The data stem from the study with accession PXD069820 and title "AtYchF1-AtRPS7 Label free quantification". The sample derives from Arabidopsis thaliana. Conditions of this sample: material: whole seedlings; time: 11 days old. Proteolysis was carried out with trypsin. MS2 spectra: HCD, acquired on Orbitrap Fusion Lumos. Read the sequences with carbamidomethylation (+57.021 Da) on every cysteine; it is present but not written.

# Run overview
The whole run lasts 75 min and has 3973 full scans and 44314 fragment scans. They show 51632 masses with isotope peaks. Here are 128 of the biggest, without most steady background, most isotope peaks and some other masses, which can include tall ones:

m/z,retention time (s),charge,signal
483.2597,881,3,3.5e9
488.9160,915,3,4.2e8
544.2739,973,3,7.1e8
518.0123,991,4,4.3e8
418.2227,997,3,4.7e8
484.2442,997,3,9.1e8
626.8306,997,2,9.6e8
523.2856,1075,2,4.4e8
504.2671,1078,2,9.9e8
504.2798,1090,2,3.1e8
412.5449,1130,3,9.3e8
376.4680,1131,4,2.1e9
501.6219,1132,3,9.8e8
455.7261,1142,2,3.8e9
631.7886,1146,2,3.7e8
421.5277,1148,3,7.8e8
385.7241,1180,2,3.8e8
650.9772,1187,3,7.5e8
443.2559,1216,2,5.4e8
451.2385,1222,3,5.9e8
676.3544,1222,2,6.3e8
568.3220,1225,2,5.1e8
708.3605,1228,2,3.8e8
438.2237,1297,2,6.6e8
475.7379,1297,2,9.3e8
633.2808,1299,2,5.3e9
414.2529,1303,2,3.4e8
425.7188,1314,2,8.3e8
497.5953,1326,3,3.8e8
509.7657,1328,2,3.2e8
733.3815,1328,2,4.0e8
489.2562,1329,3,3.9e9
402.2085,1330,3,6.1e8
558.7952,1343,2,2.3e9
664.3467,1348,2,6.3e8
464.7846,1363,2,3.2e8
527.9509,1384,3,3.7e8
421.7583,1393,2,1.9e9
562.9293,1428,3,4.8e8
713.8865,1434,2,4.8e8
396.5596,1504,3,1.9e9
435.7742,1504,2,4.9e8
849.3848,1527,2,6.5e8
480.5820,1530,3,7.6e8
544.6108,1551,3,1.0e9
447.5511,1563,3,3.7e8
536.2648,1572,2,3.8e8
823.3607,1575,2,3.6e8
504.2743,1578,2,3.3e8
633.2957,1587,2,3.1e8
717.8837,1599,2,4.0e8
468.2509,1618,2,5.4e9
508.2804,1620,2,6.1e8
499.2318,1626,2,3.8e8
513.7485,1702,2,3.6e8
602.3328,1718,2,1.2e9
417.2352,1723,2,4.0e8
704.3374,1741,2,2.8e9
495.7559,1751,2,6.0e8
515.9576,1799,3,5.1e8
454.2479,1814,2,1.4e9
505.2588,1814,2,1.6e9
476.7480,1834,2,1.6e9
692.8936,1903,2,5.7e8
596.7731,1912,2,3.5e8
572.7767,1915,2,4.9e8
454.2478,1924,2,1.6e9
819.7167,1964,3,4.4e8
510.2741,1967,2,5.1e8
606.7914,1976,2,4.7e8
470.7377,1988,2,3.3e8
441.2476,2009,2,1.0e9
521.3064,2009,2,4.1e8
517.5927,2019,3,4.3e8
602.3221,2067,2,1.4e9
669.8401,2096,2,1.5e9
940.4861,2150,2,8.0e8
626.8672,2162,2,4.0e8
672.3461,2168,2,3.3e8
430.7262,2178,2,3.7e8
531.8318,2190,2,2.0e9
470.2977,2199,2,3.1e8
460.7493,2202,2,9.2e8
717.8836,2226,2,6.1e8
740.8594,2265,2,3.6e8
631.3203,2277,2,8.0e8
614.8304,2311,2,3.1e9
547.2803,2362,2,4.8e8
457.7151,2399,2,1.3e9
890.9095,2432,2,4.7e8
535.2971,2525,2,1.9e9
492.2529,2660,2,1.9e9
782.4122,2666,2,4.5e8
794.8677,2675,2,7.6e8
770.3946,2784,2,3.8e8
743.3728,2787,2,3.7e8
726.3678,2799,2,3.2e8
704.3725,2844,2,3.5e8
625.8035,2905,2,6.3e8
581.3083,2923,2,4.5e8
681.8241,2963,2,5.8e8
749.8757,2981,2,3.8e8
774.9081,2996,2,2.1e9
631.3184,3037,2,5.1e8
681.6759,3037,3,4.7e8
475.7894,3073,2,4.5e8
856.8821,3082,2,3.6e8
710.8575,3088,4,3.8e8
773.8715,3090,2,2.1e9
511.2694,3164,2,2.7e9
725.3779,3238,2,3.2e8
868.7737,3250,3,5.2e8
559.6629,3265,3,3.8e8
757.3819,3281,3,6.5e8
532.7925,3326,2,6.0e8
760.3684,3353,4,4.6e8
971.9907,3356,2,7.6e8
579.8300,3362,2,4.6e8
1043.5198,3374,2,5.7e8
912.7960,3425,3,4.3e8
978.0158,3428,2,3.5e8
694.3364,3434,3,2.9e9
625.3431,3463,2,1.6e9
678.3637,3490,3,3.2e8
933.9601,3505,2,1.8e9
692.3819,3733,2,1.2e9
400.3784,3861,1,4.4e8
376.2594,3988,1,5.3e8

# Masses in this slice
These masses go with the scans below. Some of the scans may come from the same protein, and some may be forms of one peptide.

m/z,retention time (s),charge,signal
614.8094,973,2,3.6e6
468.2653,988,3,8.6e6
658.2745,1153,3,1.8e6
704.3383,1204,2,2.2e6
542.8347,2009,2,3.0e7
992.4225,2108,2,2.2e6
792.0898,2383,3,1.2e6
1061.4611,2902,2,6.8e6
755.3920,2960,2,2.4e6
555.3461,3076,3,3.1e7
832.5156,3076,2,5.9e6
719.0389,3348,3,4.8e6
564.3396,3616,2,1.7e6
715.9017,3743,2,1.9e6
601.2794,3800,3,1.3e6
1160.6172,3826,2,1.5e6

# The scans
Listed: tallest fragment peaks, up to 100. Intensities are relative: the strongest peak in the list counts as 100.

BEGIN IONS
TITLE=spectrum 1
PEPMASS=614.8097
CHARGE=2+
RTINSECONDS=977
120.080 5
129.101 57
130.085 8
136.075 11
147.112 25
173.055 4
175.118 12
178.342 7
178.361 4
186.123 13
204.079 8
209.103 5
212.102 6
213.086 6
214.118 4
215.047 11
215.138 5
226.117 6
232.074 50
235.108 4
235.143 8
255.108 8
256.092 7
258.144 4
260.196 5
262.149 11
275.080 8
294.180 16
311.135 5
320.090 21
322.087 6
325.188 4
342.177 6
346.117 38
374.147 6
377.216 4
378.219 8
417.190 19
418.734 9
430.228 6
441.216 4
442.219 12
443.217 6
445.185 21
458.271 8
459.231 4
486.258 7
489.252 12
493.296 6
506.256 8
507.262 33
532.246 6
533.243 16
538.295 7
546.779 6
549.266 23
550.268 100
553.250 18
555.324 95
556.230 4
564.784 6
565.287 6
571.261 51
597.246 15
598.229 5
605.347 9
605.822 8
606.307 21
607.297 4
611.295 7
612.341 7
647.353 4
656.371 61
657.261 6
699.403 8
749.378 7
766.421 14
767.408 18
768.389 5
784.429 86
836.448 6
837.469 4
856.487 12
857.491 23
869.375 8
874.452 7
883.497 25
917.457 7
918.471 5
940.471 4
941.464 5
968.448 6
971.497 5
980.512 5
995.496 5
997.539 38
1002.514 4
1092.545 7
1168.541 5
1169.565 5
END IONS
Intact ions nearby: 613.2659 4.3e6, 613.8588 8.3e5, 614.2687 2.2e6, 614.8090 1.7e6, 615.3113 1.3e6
Putative peptide: ACNVQTPPVSR
Est. probability: 99%
Assigned peaks: 175.118 -> y(1) | 262.149 -> y(2) | 458.271 -> y(4) | 555.324 -> y(5) | 656.371 -> y(6) | 784.429 -> y(7) | 883.497 -> y(8) | 997.539 -> y(9) | 232.074 -> b(2) | 346.117 -> b(3) | 445.185 -> b(4) | 538.295 -> y(5)-NH3 | 766.421 -> y(7)-H2O | 767.408 -> y(7)-NH3 | 980.512 -> y(9)-NH3 | 657.261 -> b(6)-NH3 | 204.079 -> a(2) | 417.190 -> a(4) | 294.180 -> int(PPV) | 342.177 -> int(NVQ) | 374.147 -> int(CNV)

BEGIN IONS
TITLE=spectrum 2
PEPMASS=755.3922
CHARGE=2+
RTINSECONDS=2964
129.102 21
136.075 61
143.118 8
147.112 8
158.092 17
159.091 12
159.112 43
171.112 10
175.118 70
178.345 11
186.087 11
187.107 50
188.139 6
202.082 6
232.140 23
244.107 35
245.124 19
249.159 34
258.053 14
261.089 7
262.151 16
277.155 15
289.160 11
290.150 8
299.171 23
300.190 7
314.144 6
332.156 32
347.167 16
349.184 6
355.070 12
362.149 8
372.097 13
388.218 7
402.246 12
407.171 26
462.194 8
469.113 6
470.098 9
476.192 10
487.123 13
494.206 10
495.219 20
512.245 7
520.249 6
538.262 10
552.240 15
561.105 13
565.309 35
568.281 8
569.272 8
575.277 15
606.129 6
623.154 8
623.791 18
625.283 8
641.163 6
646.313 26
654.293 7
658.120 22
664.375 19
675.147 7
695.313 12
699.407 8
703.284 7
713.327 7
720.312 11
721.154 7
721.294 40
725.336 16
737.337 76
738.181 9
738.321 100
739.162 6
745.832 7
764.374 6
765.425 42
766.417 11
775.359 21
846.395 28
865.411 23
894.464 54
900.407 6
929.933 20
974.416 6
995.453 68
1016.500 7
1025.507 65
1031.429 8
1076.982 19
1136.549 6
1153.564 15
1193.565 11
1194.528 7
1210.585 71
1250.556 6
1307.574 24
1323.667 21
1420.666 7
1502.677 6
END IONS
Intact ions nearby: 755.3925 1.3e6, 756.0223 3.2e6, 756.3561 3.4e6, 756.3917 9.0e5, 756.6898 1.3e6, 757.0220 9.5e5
Putative peptide: SVLGQMETVYLNR
Est. probability: 99%
Assigned peaks: 175.118 -> y(1) | 289.160 -> y(2) | 402.246 -> y(3) | 565.309 -> y(4) | 664.375 -> y(5) | 765.425 -> y(6) | 894.464 -> y(7) | 1025.507 -> y(8) | 1153.564 -> y(9) | 1210.585 -> y(10) | 1323.667 -> y(11) | 187.107 -> b(2) | 300.190 -> b(3) | 846.395 -> b(8) | 158.092 -> y(1)-NH3 | 568.281 -> y(9)-H2O^2 | 1193.565 -> y(10)-NH3 | 159.112 -> a(2) | 299.171 -> int(LGQ) | 136.075 -> imm. Y
Apparently also in the isolation window: LYMEARPMEEGLAEAIDDGR, 3+, precursor 756.02. Ions: 232.140 -> y(2) | 277.155 -> b(2) | 347.167 -> y(3) | 462.194 -> y(4) | 575.277 -> y(5) | 646.313 -> y(6) | 764.374 -> b(6) | 775.359 -> y(7) | 1016.500 -> y(10) | 1250.556 -> b(10) | 1307.574 -> b(11) | 1502.677 -> y(14)

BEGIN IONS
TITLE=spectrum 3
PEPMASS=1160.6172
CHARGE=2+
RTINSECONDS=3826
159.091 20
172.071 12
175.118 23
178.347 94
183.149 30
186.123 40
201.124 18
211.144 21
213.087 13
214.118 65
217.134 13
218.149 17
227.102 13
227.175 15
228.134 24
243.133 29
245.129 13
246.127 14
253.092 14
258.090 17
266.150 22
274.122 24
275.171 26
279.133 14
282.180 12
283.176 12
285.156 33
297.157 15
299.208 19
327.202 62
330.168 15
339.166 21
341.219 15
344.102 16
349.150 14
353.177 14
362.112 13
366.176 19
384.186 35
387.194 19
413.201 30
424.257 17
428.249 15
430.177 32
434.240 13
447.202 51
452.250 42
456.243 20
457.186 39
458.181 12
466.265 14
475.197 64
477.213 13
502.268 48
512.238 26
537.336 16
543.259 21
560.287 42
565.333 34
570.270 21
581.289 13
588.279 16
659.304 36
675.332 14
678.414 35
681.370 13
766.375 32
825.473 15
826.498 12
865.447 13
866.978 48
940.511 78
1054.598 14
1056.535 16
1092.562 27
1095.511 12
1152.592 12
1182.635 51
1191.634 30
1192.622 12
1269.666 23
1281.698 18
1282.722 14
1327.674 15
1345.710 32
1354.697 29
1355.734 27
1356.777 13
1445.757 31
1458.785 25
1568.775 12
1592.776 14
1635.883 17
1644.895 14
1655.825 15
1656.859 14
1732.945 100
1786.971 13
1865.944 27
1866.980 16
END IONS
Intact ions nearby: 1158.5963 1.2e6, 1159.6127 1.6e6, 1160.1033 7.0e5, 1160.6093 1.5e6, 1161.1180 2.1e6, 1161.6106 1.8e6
Putative peptide: GGSCLIPPASVLLFDIEYIGKA
Est. probability: 85%
Other possibilities: anything else (confidence 15%)
Assigned peaks: 218.149 -> y(2) | 275.171 -> y(3) | 1281.698 -> y(11) | 1635.883 -> y(15) | 1732.945 -> y(16) | 866.978 -> y(16)^2 | 362.112 -> b(4) | 475.197 -> b(5) | 588.279 -> b(6) | 201.124 -> y(2)-NH3 | 344.102 -> b(4)-H2O | 457.186 -> b(5)-H2O | 570.270 -> b(6)-H2O | 447.202 -> a(5) | 560.287 -> a(6)

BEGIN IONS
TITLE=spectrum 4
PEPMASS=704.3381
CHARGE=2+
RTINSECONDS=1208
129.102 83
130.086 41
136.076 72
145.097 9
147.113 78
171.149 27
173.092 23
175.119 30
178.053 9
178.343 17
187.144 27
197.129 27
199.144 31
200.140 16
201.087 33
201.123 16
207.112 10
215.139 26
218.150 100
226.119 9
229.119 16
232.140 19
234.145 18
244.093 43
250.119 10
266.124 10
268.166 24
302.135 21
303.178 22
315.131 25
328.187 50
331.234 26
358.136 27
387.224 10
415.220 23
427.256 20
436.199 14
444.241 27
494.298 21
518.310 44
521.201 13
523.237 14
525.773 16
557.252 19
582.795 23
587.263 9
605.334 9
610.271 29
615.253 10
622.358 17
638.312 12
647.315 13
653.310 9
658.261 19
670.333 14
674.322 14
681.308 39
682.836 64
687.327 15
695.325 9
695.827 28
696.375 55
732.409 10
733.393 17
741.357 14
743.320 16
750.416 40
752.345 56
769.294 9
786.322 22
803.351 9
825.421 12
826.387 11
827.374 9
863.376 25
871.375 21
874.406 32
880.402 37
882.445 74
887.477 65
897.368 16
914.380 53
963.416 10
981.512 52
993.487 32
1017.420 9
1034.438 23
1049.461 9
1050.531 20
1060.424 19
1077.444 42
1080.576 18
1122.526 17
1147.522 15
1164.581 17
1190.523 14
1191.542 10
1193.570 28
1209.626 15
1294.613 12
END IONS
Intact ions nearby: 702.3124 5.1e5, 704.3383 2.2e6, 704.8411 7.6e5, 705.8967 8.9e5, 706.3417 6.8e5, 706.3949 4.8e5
Putative peptide: (+43.01)-AENYHQQYLAK
Est. probability: 90%
Assigned peaks: 147.113 -> y(1) | 218.150 -> y(2) | 331.234 -> y(3) | 494.298 -> y(4) | 622.358 -> y(5) | 750.416 -> y(6) | 887.477 -> y(7) | 444.241 -> y(7)^2 | 1050.531 -> y(8) | 525.773 -> y(8)^2 | 1164.581 -> y(9) | 582.795 -> y(9)^2 | 647.315 -> y(10)^2 | 244.093 -> b(2) | 358.136 -> b(3) | 521.201 -> b(4) | 658.261 -> b(5) | 786.322 -> b(6) | 914.380 -> b(7) | 1077.444 -> b(8) | 1190.523 -> b(9) | 129.102 -> y(1)-H2O | 130.086 -> y(1)-NH3 | 200.140 -> y(2)-H2O | 201.123 -> y(2)-NH3 | 605.334 -> y(5)-NH3 | 733.393 -> y(6)-NH3 | 638.312 -> y(10)-H2O^2 | 769.294 -> b(6)-NH3 | 695.325 -> parent-H2O^2 | 695.827 -> parent-NH3^2 | 557.252 -> int(YHQQ) | 136.076 -> imm. Y

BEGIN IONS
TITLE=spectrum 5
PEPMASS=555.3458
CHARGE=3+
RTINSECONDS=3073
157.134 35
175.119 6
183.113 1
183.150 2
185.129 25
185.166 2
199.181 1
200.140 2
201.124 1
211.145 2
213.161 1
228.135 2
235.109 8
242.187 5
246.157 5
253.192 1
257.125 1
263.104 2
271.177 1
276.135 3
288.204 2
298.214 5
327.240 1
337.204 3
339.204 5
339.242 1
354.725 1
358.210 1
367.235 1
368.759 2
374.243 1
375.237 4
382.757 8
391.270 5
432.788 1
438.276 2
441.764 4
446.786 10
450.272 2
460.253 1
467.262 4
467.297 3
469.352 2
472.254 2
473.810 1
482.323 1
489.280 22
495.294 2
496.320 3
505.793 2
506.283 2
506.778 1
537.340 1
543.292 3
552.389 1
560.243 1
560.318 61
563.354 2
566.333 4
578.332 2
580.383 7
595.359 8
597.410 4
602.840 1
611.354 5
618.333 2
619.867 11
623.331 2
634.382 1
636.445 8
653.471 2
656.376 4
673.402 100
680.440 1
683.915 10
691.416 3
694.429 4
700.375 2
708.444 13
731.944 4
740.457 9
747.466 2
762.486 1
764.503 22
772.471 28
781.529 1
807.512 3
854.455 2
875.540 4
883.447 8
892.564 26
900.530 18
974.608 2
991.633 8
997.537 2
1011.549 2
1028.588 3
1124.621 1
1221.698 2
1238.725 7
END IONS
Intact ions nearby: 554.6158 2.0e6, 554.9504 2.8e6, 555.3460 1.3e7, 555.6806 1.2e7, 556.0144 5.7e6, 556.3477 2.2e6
Putative peptide: ALIKPLQQVLANSLR
Est. probability: 99%
Assigned peaks: 175.119 -> y(1) | 288.204 -> y(2) | 375.237 -> y(3) | 489.280 -> y(4) | 560.318 -> y(5) | 673.402 -> y(6) | 337.204 -> y(6)^2 | 772.471 -> y(7) | 900.530 -> y(8) | 1028.588 -> y(9) | 1238.725 -> y(11) | 619.867 -> y(11)^2 | 683.915 -> y(12)^2 | 740.457 -> y(13)^2 | 185.129 -> b(2) | 298.214 -> b(3) | 636.445 -> b(6) | 764.503 -> b(7) | 382.757 -> b(7)^2 | 892.564 -> b(8) | 446.786 -> b(8)^2 | 991.633 -> b(9) | 496.320 -> b(9)^2 | 271.177 -> y(2)-NH3 | 358.210 -> y(3)-NH3 | 472.254 -> y(4)-NH3 | 543.292 -> y(5)-NH3 | 656.376 -> y(6)-NH3 | 441.764 -> y(8)-H2O^2 | 505.793 -> y(9)-H2O^2 | 506.283 -> y(9)-NH3^2 | 1221.698 -> y(11)-NH3 | 611.354 -> y(11)-NH3^2 | 731.944 -> y(13)-NH3^2 | 374.243 -> b(7)-NH3^2 | 875.540 -> b(8)-NH3 | 438.276 -> b(8)-NH3^2 | 974.608 -> b(9)-NH3 | 157.134 -> a(2) | 183.113 -> int(SL-H2O) | 183.150 -> int(PL-CO) | 185.166 -> int(VL-CO) | 200.140 -> int(QV-CO) | 201.124 -> int(SL) | 211.145 -> int(PL) | 213.161 -> int(VL) | 228.135 -> int(QV) | 242.187 -> int(IK) | 257.125 -> int(QQ) | 339.204 -> int(PLQ) | 339.242 -> int(IKP) | 467.262 -> int(PLQQ) | 467.297 -> int(KPLQ) | 566.333 -> int(PLQQV)

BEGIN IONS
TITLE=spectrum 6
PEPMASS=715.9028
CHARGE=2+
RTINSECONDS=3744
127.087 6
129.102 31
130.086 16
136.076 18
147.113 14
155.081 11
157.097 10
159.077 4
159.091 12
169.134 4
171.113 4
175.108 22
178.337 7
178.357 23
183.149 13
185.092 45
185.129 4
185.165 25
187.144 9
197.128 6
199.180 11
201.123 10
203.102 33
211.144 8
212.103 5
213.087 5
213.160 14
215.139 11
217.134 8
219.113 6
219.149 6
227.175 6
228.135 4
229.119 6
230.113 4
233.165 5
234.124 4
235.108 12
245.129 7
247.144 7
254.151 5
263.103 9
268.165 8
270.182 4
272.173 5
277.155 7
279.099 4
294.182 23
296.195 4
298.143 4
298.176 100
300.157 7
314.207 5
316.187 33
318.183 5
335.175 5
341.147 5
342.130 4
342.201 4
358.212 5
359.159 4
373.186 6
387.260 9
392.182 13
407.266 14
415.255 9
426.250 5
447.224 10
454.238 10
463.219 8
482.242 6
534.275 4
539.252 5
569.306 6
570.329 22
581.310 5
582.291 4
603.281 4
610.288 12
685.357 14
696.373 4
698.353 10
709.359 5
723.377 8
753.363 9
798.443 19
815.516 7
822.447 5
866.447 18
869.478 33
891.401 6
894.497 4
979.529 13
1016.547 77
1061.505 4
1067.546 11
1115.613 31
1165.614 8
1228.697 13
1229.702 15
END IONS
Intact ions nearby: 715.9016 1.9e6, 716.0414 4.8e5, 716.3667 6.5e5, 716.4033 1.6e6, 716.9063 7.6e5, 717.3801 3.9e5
Putative peptide: TTLVFALDYLFK
Est. probability: 99%
Assigned peaks: 147.113 -> y(1) | 294.182 -> y(2) | 407.266 -> y(3) | 570.329 -> y(4) | 685.357 -> y(5) | 798.443 -> y(6) | 869.478 -> y(7) | 1016.547 -> y(8) | 1115.613 -> y(9) | 1228.697 -> y(10) | 203.102 -> b(2) | 316.187 -> b(3) | 415.255 -> b(4) | 129.102 -> y(1)-H2O | 130.086 -> y(1)-NH3 | 277.155 -> y(2)-NH3 | 185.092 -> b(2)-H2O | 298.176 -> b(3)-H2O | 175.108 -> a(2) | 387.260 -> a(4) | 185.129 -> int(AL) | 185.165 -> int(LV-CO) | 187.144 -> int(TL-CO) | 197.128 -> int(TL-H2O) | 201.123 -> int(LD-CO) | 213.160 -> int(LV) | 215.139 -> int(TL) | 219.113 -> int(FA) | 219.149 -> int(VF-CO) | 229.119 -> int(LD) | 247.144 -> int(VF) | 279.099 -> int(DY) | 296.195 -> int(TLV-H2O) | 300.157 -> int(ALD) | 314.207 -> int(TLV) | 318.183 -> int(VFA) | 392.182 -> int(LDY) | 447.224 -> int(FALD) | 463.219 -> int(ALDY) | 539.252 -> int(DYLF) | 136.076 -> imm. Y | 1229.702 -> y(10) iso1

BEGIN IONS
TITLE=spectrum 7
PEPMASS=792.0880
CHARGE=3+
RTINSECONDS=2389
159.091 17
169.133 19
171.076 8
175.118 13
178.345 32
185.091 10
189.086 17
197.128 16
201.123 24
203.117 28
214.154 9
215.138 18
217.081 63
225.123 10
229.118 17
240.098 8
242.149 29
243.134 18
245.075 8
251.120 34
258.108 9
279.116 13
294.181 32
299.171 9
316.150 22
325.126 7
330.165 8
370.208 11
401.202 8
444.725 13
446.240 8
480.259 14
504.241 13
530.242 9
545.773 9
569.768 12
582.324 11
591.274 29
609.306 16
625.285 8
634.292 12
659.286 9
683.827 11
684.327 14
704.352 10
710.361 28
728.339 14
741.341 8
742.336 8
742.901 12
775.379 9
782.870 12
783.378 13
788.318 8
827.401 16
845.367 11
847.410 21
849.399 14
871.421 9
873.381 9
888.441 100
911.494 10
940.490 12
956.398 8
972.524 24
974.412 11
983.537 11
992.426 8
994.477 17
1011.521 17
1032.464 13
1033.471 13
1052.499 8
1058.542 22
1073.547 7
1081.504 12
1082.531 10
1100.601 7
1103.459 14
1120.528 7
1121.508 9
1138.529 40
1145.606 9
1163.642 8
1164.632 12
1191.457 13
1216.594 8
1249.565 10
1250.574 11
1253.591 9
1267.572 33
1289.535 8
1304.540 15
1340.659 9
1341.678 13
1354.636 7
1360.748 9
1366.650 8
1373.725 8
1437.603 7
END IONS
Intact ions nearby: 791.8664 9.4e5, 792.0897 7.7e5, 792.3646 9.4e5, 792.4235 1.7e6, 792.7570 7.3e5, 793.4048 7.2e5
Putative peptide: LQQVQQGHGNLLGIPSLSGGNEK
Est. probability: 90%
Assigned peaks: 504.241 -> y(5) | 591.274 -> y(6) | 704.352 -> y(7) | 888.441 -> y(9) | 444.725 -> y(9)^2 | 1058.542 -> y(11) | 242.149 -> b(2) | 370.208 -> b(3) | 545.773 -> b(10)^2 | 1373.725 -> b(13) | 871.421 -> y(9)-NH3 | 225.123 -> b(2)-NH3 | 214.154 -> a(2)
Apparently also in the isolation window: TDVEGSFHTEWFK, 2+, precursor 791.87. Ions: 217.081 -> b(2) | 294.181 -> y(2) | 316.150 -> b(3) | 480.259 -> y(3) | 609.306 -> y(4) | 847.410 -> y(6) | 994.477 -> y(7) | 1081.504 -> y(8) | 1103.459 -> b(10) | 1138.529 -> y(9) | 1267.572 -> y(10) | 1289.535 -> b(11) | 1366.650 -> y(11)

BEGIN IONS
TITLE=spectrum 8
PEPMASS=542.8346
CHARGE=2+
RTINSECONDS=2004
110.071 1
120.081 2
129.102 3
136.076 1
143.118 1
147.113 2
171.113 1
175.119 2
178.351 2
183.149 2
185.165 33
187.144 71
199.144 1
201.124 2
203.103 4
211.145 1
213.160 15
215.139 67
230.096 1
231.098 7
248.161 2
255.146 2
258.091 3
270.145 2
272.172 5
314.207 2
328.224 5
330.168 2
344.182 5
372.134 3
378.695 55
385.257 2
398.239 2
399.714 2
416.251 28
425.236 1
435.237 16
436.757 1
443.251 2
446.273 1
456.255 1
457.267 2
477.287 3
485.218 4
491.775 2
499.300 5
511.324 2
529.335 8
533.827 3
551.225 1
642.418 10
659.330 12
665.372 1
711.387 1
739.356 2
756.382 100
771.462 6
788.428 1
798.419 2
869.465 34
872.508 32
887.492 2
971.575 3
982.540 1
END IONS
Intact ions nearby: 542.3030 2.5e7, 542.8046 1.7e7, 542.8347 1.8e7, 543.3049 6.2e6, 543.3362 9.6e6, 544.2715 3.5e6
Putative peptide: IVTEILPATK
Est. probability: 99%
Assigned peaks: 147.113 -> y(1) | 248.161 -> y(2) | 416.251 -> y(4) | 529.335 -> y(5) | 642.418 -> y(6) | 771.462 -> y(7) | 872.508 -> y(8) | 436.757 -> y(8)^2 | 971.575 -> y(9) | 213.160 -> b(2) | 314.207 -> b(3) | 443.251 -> b(4) | 129.102 -> y(1)-H2O | 398.239 -> y(4)-H2O | 511.324 -> y(5)-H2O | 477.287 -> y(9)-H2O^2 | 425.236 -> b(4)-H2O | 185.165 -> a(2) | 533.827 -> parent-H2O^2 | 270.145 -> int(PAT) | 330.168 -> int(VTE) | 344.182 -> int(TEI) | 457.267 -> int(TEIL)
Apparently also in the isolation window: TILPCNLPR, 2+, precursor 542.30. Ions: 175.119 -> y(1) | 215.139 -> b(2) | 272.172 -> y(2) | 328.224 -> b(3) | 385.257 -> y(3) | 499.300 -> y(4) | 659.330 -> y(5) | 756.382 -> y(6) | 869.465 -> y(7)

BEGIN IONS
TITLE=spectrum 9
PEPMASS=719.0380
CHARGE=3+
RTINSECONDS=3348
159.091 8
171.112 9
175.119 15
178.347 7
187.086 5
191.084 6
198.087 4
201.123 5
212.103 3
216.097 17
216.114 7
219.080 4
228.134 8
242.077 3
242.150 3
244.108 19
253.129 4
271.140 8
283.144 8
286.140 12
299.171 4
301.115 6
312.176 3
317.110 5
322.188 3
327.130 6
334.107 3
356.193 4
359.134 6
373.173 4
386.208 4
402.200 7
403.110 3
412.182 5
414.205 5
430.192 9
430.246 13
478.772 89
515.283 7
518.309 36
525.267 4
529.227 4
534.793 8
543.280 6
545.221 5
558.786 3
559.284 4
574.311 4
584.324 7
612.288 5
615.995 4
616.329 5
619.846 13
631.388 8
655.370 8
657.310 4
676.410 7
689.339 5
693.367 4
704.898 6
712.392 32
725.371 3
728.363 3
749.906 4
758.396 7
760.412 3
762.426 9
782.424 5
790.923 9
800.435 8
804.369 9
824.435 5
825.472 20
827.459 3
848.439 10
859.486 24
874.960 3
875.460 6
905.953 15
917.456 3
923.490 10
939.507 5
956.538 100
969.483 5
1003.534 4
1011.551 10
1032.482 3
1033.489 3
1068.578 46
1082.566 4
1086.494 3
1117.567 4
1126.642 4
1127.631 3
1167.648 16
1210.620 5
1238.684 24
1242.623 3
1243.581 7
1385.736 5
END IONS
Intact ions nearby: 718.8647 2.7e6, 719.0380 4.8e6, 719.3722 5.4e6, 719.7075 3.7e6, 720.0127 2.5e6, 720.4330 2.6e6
Putative peptide: GWDQGILGSDGIPPMLTGGKR
Est. probability: 99%
Assigned peaks: 175.119 -> y(1) | 518.309 -> y(5) | 631.388 -> y(6) | 762.426 -> y(7) | 859.486 -> y(8) | 430.246 -> y(8)^2 | 956.538 -> y(9) | 478.772 -> y(9)^2 | 1126.642 -> y(11) | 1385.736 -> y(14) | 693.367 -> y(14)^2 | 749.906 -> y(15)^2 | 244.108 -> b(2) | 359.134 -> b(3) | 657.310 -> b(6) | 1086.494 -> b(11) | 939.507 -> y(9)-NH3 | 216.114 -> a(2) | 198.087 -> int(TGG-H2O) | 216.097 -> int(TGG) | 299.171 -> int(QGI) | 301.115 -> int(DQG) | 317.110 -> int(GSDG) | 373.173 -> int(LGSD) | 159.091 -> imm. W
Apparently also in the isolation window: GLDIPHVAHVVNFDLPNDIDDYVHR, 4+, precursor 718.36. Ions: 171.112 -> b(2) | 286.140 -> b(3) | 312.176 -> y(2) | 574.311 -> y(4) | 689.339 -> y(5) | 804.369 -> y(6) | 917.456 -> y(7) | 1032.482 -> y(8) | 1243.581 -> y(10)

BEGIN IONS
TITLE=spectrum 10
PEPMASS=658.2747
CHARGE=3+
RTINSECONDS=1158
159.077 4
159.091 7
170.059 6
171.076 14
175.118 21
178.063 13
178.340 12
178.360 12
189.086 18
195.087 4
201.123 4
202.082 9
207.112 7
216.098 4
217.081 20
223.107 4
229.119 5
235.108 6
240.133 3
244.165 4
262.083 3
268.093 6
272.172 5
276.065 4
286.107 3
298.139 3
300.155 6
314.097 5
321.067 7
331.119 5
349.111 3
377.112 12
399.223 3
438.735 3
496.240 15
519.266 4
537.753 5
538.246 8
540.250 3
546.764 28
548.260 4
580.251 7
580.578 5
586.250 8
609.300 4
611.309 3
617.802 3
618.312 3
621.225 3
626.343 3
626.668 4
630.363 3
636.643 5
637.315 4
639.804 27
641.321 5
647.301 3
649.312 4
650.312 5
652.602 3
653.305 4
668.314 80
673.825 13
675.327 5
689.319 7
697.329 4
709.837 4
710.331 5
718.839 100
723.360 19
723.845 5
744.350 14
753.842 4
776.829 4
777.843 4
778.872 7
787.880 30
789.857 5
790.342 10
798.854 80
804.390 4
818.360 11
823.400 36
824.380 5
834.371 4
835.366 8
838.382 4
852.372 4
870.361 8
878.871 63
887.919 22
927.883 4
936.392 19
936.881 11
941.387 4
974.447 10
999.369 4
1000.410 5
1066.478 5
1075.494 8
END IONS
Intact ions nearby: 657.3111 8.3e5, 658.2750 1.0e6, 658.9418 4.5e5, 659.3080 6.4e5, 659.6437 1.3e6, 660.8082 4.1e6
Putative peptide: TDCCTGWTGVECTNRR
Est. probability: 99%
Assigned peaks: 175.118 -> y(1) | 496.240 -> y(8)^2 | 546.764 -> y(9)^2 | 639.804 -> y(10)^2 | 668.314 -> y(11)^2 | 718.839 -> y(12)^2 | 798.854 -> y(13)^2 | 878.871 -> y(14)^2 | 586.250 -> y(14)^3 | 217.081 -> b(2) | 377.112 -> b(3) | 689.319 -> y(5)-NH3 | 818.360 -> y(6)-NH3 | 974.447 -> y(8)-NH3 | 1075.494 -> y(9)-NH3 | 537.753 -> y(9)-H2O^2 | 538.246 -> y(9)-NH3^2 | 709.837 -> y(12)-H2O^2 | 710.331 -> y(12)-NH3^2 | 790.342 -> y(13)-NH3^2 | 870.361 -> y(14)-NH3^2 | 189.086 -> a(2) | 652.602 -> parent-NH3^3 | 159.077 -> int(TG) | 201.123 -> int(VE-CO) | 216.098 -> int(TN) | 229.119 -> int(VE) | 262.083 -> int(CT) | 276.065 -> int(DC) | 321.067 -> int(CC) | 159.091 -> imm. W

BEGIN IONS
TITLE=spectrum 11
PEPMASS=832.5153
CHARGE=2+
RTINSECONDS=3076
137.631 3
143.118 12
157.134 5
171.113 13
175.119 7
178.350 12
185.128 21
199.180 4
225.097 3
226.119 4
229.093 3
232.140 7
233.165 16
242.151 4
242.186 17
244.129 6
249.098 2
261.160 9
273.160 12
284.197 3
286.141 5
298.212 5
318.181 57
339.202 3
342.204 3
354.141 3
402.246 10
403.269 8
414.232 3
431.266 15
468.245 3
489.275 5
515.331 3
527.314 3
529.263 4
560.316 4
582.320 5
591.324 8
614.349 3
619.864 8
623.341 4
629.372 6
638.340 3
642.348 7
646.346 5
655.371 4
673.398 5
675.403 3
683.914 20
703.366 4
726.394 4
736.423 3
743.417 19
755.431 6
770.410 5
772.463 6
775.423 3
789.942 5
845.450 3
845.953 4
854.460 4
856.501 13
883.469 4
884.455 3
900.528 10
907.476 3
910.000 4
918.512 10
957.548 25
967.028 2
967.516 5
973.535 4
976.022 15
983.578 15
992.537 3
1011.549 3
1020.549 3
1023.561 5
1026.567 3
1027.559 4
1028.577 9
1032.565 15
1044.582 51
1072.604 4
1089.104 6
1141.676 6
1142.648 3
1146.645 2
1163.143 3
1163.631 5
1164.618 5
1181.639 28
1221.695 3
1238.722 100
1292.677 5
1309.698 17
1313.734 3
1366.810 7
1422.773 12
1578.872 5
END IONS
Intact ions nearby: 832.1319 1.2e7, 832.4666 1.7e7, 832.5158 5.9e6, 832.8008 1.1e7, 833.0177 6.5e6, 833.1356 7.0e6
The same neutral mass as scan 5, in a different charge state and at about the same time. Shared peaks include scan 5's y(5), y(6), y(7), y(8), y(9), y(11), y(11)^2 and y(12)^2.
Putative peptide: ALIKPLQQVLANSLR
Est. probability: 99%
Assigned peaks: 175.119 -> y(1) | 489.275 -> y(4) | 560.316 -> y(5) | 673.398 -> y(6) | 772.463 -> y(7) | 900.528 -> y(8) | 1028.577 -> y(9) | 1141.676 -> y(10) | 1238.722 -> y(11) | 619.864 -> y(11)^2 | 1366.810 -> y(12) | 683.914 -> y(12)^2 | 185.128 -> b(2) | 298.212 -> b(3) | 755.431 -> y(7)-NH3 | 1011.549 -> y(9)-NH3 | 1221.695 -> y(11)-NH3 | 675.403 -> y(12)-NH3^2 | 157.134 -> a(2) | 284.197 -> int(VLA) | 339.202 -> int(PLQ)
Apparently also in the isolation window: GLFIIDKEGVIQHSTINNLGIGR, 3+, precursor 832.13. Ions: 171.113 -> b(2) | 232.140 -> y(2) | 318.181 -> b(3) | 402.246 -> y(4) | 431.266 -> b(4) | 515.331 -> y(5) | 629.372 -> y(6) | 743.417 -> y(7) | 856.501 -> y(8) | 957.548 -> y(9) | 973.535 -> b(9) | 1044.582 -> y(10) | 1072.604 -> b(10) | 1181.639 -> y(11) | 1309.698 -> y(12) | 1422.773 -> y(13) | 1578.872 -> y(15)

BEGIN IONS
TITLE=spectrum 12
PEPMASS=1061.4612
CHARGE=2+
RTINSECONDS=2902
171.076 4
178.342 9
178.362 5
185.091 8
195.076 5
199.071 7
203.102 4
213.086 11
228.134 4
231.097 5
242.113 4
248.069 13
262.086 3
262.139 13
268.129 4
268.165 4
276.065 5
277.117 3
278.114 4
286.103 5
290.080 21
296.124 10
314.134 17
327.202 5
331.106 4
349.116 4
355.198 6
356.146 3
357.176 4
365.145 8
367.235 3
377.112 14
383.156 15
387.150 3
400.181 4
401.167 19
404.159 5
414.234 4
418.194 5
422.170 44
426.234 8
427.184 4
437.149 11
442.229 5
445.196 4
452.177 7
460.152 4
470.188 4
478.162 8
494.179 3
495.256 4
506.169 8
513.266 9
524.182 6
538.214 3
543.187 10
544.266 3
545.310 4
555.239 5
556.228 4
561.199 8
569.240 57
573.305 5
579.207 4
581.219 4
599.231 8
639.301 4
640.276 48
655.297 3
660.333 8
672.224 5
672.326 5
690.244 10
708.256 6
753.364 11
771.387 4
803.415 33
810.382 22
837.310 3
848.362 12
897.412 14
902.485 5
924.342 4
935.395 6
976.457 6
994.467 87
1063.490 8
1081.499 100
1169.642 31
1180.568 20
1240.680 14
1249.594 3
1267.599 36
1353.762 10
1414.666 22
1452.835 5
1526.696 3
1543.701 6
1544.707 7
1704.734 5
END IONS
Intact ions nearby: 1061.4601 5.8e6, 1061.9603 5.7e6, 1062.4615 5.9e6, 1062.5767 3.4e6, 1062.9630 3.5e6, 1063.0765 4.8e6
Putative peptide: ETTSCEFSVSPSGLAFCDK
Est. probability: 99%
Assigned peaks: 262.139 -> y(2) | 422.170 -> y(3) | 569.240 -> y(4) | 640.276 -> y(5) | 753.364 -> y(6) | 810.382 -> y(7) | 897.412 -> y(8) | 994.467 -> y(9) | 1081.499 -> y(10) | 1180.568 -> y(11) | 1267.599 -> y(12) | 1414.666 -> y(13) | 1543.701 -> y(14) | 231.097 -> b(2) | 579.207 -> b(5) | 708.256 -> b(6) | 404.159 -> y(3)-H2O | 976.457 -> y(9)-H2O | 1063.490 -> y(10)-H2O | 1249.594 -> y(12)-H2O | 1526.696 -> y(14)-NH3 | 213.086 -> b(2)-H2O | 314.134 -> b(3)-H2O | 401.167 -> b(4)-H2O | 561.199 -> b(5)-H2O | 690.244 -> b(6)-H2O | 837.310 -> b(7)-H2O | 924.342 -> b(8)-H2O | 203.102 -> a(2) | 185.091 -> int(SP) | 242.113 -> int(PSG) | 248.069 -> int(SC) | 262.086 -> int(CE-CO) | 276.065 -> int(CD) | 277.117 -> int(EF) | 290.080 -> int(CE) | 331.106 -> int(TSC-H2O) | 349.116 -> int(TSC) | 355.198 -> int(PSGL) | 377.112 -> int(SCE) | 426.234 -> int(PSGLA) | 437.149 -> int(CEF) | 478.162 -> int(TSCE) | 524.182 -> int(SCEF) | 573.305 -> int(PSGLAF) | 1544.707 -> y(14) iso1

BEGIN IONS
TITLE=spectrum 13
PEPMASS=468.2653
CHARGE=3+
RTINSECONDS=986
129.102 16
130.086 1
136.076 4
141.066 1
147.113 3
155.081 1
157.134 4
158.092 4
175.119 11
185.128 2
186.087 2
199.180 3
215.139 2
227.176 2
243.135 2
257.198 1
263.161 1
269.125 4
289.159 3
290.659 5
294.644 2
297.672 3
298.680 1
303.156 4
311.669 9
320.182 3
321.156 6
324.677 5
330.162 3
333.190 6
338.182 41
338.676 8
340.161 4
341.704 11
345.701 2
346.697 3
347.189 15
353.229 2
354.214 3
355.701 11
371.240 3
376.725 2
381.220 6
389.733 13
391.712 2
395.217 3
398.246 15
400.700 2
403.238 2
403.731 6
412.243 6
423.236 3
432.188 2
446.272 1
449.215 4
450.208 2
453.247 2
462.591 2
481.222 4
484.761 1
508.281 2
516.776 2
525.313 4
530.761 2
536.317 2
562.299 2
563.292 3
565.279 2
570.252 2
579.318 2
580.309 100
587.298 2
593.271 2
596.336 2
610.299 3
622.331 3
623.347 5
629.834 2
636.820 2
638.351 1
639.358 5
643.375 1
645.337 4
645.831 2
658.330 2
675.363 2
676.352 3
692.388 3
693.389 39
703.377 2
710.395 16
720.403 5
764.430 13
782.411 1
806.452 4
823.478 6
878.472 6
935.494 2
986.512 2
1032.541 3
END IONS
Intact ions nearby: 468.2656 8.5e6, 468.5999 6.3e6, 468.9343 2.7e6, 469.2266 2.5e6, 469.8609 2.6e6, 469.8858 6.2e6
Putative peptide: KKNPGNALLEYR
Est. probability: 99%
Assigned peaks: 175.119 -> y(1) | 338.182 -> y(2) | 580.309 -> y(4) | 290.659 -> y(4)^2 | 693.389 -> y(5) | 764.430 -> y(6) | 878.472 -> y(7) | 935.494 -> y(8) | 1032.541 -> y(9) | 516.776 -> y(9)^2 | 257.198 -> b(2) | 129.102 -> b(2)^2 | 371.240 -> b(3) | 525.313 -> b(5) | 263.161 -> b(5)^2 | 639.358 -> b(6) | 320.182 -> b(6)^2 | 710.395 -> b(7) | 355.701 -> b(7)^2 | 823.478 -> b(8) | 412.243 -> b(8)^2 | 158.092 -> y(1)-NH3 | 321.156 -> y(2)-NH3 | 449.215 -> y(3)-H2O | 562.299 -> y(4)-H2O | 353.229 -> b(3)-H2O | 354.214 -> b(3)-NH3 | 622.331 -> b(6)-NH3 | 311.669 -> b(6)-NH3^2 | 692.388 -> b(7)-H2O | 346.697 -> b(7)-H2O^2 | 347.189 -> b(7)-NH3^2 | 806.452 -> b(8)-NH3 | 403.238 -> b(8)-H2O^2 | 403.731 -> b(8)-NH3^2 | 462.591 -> parent-NH3^3 | 155.081 -> int(PG) | 157.134 -> int(AL-CO) | 185.128 -> int(AL) | 186.087 -> int(NA) | 199.180 -> int(LL-CO) | 215.139 -> int(LE-CO) | 227.176 -> int(LL) | 243.135 -> int(LE) | 269.125 -> int(NPG) | 340.161 -> int(PGNA) | 453.247 -> int(PGNAL) | 136.076 -> imm. Y

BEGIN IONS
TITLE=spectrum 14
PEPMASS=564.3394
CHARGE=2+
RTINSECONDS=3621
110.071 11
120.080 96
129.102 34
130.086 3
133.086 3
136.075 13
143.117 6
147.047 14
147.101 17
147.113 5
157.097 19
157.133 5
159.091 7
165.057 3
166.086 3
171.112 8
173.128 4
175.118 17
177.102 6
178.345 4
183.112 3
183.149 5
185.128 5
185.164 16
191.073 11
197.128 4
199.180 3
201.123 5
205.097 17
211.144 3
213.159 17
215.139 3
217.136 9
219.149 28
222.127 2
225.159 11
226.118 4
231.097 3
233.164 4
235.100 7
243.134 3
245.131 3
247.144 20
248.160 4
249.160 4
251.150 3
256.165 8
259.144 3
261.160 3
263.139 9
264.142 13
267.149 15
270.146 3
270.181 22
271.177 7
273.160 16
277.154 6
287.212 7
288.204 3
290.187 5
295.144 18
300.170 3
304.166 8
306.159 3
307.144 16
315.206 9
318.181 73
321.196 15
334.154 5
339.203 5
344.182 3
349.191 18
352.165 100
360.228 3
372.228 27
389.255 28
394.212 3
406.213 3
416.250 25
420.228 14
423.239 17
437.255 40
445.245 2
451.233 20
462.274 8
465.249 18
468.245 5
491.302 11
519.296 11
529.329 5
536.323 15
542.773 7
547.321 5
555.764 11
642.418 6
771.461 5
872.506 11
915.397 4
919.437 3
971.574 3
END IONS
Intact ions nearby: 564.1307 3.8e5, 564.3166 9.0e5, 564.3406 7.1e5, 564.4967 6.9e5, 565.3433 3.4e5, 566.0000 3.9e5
Putative peptide: (+43.01)-IVTEILPATK
Est. probability: 40%
Other possibilities: anything else (confidence 60%)
Assigned peaks: 147.113 -> y(1) | 248.160 -> y(2) | 416.250 -> y(4) | 529.329 -> y(5) | 642.418 -> y(6) | 771.461 -> y(7) | 872.506 -> y(8) | 971.574 -> y(9) | 157.097 -> b(1) | 256.165 -> b(2) | 130.086 -> y(1)-NH3 | 339.203 -> b(3)-H2O | 468.245 -> b(4)-H2O | 129.102 -> a(1)

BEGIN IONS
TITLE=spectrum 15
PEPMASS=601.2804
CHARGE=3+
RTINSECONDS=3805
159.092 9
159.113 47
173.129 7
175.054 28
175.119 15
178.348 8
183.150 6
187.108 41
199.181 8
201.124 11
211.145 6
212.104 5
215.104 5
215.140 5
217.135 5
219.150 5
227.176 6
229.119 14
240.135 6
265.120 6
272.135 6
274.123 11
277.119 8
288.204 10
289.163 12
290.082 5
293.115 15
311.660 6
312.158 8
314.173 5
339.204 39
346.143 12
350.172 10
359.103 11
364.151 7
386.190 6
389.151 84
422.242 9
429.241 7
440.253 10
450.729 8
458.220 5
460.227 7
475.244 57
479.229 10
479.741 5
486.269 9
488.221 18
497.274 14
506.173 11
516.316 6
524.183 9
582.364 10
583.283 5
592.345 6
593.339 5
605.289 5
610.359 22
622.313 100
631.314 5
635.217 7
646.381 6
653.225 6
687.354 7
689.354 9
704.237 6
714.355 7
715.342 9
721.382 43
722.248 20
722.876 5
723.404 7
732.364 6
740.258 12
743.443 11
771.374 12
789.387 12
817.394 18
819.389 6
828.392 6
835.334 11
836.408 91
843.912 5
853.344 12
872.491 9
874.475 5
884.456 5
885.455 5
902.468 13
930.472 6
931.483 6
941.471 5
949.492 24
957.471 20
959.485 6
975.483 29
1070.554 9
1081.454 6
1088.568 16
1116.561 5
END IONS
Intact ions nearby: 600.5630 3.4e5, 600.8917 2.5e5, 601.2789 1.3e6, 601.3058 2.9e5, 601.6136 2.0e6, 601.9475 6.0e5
Putative peptide: ECSFESLLDVFWNR
Est. probability: 99%
Assigned peaks: 175.119 -> y(1) | 289.163 -> y(2) | 475.244 -> y(3) | 622.313 -> y(4) | 311.660 -> y(4)^2 | 721.382 -> y(5) | 836.408 -> y(6) | 949.492 -> y(7) | 290.082 -> b(2) | 524.183 -> b(4) | 653.225 -> b(5) | 740.258 -> b(6) | 853.344 -> b(7) | 1081.454 -> b(9) | 272.135 -> y(2)-NH3 | 458.220 -> y(3)-NH3 | 605.289 -> y(4)-NH3 | 819.389 -> y(6)-NH3 | 931.483 -> y(7)-H2O | 631.314 -> y(10)-NH3^2 | 359.103 -> b(3)-H2O | 506.173 -> b(4)-H2O | 635.217 -> b(5)-H2O | 722.248 -> b(6)-H2O | 835.334 -> b(7)-H2O | 346.143 -> int(SFE-H2O) | 364.151 -> int(SFE) | 159.092 -> imm. W

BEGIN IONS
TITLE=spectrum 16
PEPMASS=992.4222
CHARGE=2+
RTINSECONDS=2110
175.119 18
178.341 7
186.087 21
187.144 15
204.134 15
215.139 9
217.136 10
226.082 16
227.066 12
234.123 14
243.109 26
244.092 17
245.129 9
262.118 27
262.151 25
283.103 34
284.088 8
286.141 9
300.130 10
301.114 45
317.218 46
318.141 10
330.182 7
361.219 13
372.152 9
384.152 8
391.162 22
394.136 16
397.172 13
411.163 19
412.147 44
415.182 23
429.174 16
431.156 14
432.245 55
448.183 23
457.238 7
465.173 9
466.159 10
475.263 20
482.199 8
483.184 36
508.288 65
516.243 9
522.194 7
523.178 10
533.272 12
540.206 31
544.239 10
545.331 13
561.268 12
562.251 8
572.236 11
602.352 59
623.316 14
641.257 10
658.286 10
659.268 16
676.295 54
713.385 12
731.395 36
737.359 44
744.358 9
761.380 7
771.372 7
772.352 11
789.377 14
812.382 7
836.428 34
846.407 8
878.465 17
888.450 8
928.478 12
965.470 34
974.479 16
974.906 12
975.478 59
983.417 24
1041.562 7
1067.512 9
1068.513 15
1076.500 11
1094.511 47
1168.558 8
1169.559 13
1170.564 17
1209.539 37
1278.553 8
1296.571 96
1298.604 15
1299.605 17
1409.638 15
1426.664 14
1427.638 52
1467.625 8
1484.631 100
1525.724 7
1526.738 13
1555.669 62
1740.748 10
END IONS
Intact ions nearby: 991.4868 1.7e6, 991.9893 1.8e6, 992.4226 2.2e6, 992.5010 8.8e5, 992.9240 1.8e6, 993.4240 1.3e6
Putative peptide: QDGQAGMSDEEVNDFVSR
Est. probability: 99%
Assigned peaks: 175.119 -> y(1) | 262.151 -> y(2) | 361.219 -> y(3) | 508.288 -> y(4) | 623.316 -> y(5) | 737.359 -> y(6) | 836.428 -> y(7) | 965.470 -> y(8) | 1094.511 -> y(9) | 1209.539 -> y(10) | 1296.571 -> y(11) | 1484.631 -> y(13) | 1555.669 -> y(14) | 1740.748 -> y(16) | 244.092 -> b(2) | 301.114 -> b(3) | 429.174 -> b(4) | 1076.500 -> y(9)-H2O | 1278.553 -> y(11)-H2O | 226.082 -> b(2)-H2O | 227.066 -> b(2)-NH3 | 283.103 -> b(3)-H2O | 284.088 -> b(3)-NH3 | 411.163 -> b(4)-H2O | 412.147 -> b(4)-NH3 | 482.199 -> b(5)-H2O | 483.184 -> b(5)-NH3 | 540.206 -> b(6)-NH3 | 983.417 -> parent-H2O^2 | 186.087 -> int(GQ) | 372.152 -> int(DGQA)
Apparently also in the isolation window: TINQVQETGSSVFDATQR, 2+, precursor 990.99. Ions: 215.139 -> b(2) | 457.238 -> b(4) | 475.263 -> y(4) | 1067.512 -> y(10) | 1168.558 -> y(11)

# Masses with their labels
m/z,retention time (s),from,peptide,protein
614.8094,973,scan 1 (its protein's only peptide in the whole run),ACNVQTPPVSR,LTPG5 (rests on one peptide)
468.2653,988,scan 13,KKNPGNALLEYR,GLYK
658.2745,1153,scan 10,TDCCTGWTGVECTNRR,FLR1
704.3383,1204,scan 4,(+43.01)-AENYHQQYLAK,MSR4
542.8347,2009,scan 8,IVTEILPATK,MSR4
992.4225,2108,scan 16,QDGQAGMSDEEVNDFVSR,GLYK
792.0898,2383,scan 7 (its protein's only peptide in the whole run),LQQVQQGHGNLLGIPSLSGGNEK,Similarity to transcription regulator (Q9FK48) (rests on one peptide)
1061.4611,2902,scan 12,ETTSCEFSVSPSGLAFCDK,FKBP13
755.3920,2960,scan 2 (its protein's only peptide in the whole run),SVLGQMETVYLNR,At1g07040 (rests on one peptide)
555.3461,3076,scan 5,ALIKPLQQVLANSLR,ACR11
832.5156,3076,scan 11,ALIKPLQQVLANSLR,ACR11
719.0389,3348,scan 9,GWDQGILGSDGIPPMLTGGKR,FKBP13
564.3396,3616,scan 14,(+43.01)-IVTEILPATK (only a guess),"MSR4, if the peptide is right"
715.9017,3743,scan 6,TTLVFALDYLFK,GLYK
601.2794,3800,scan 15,ECSFESLLDVFWNR,MSR4
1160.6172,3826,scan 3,GGSCLIPPASVLLFDIEYIGKA,FKBP13

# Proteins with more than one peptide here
- Scans 3, 9 and 12: 3 peptides of Peptidyl-prolyl cis-trans isomerase FKBP13, chloroplastic (FKBP13, Q9SCY2). These scans cover residues 80-98, 148-168 and 187-208 of its 208 residues.
- Scans 4, 8 and 15: 3 peptides of Peptide methionine sulfoxide reductase A4, chloroplastic (MSR4, P54150). These scans cover residues 153-166, 213-222 and 226-236 of its 258 residues. Scan 14 may belong here too.
- Scans 6, 13 and 16: 3 peptides of D-glycerate 3-kinase, chloroplastic (GLYK, Q944I4). These scans cover residues 222-233, 259-270 and 399-416 of its 456 residues.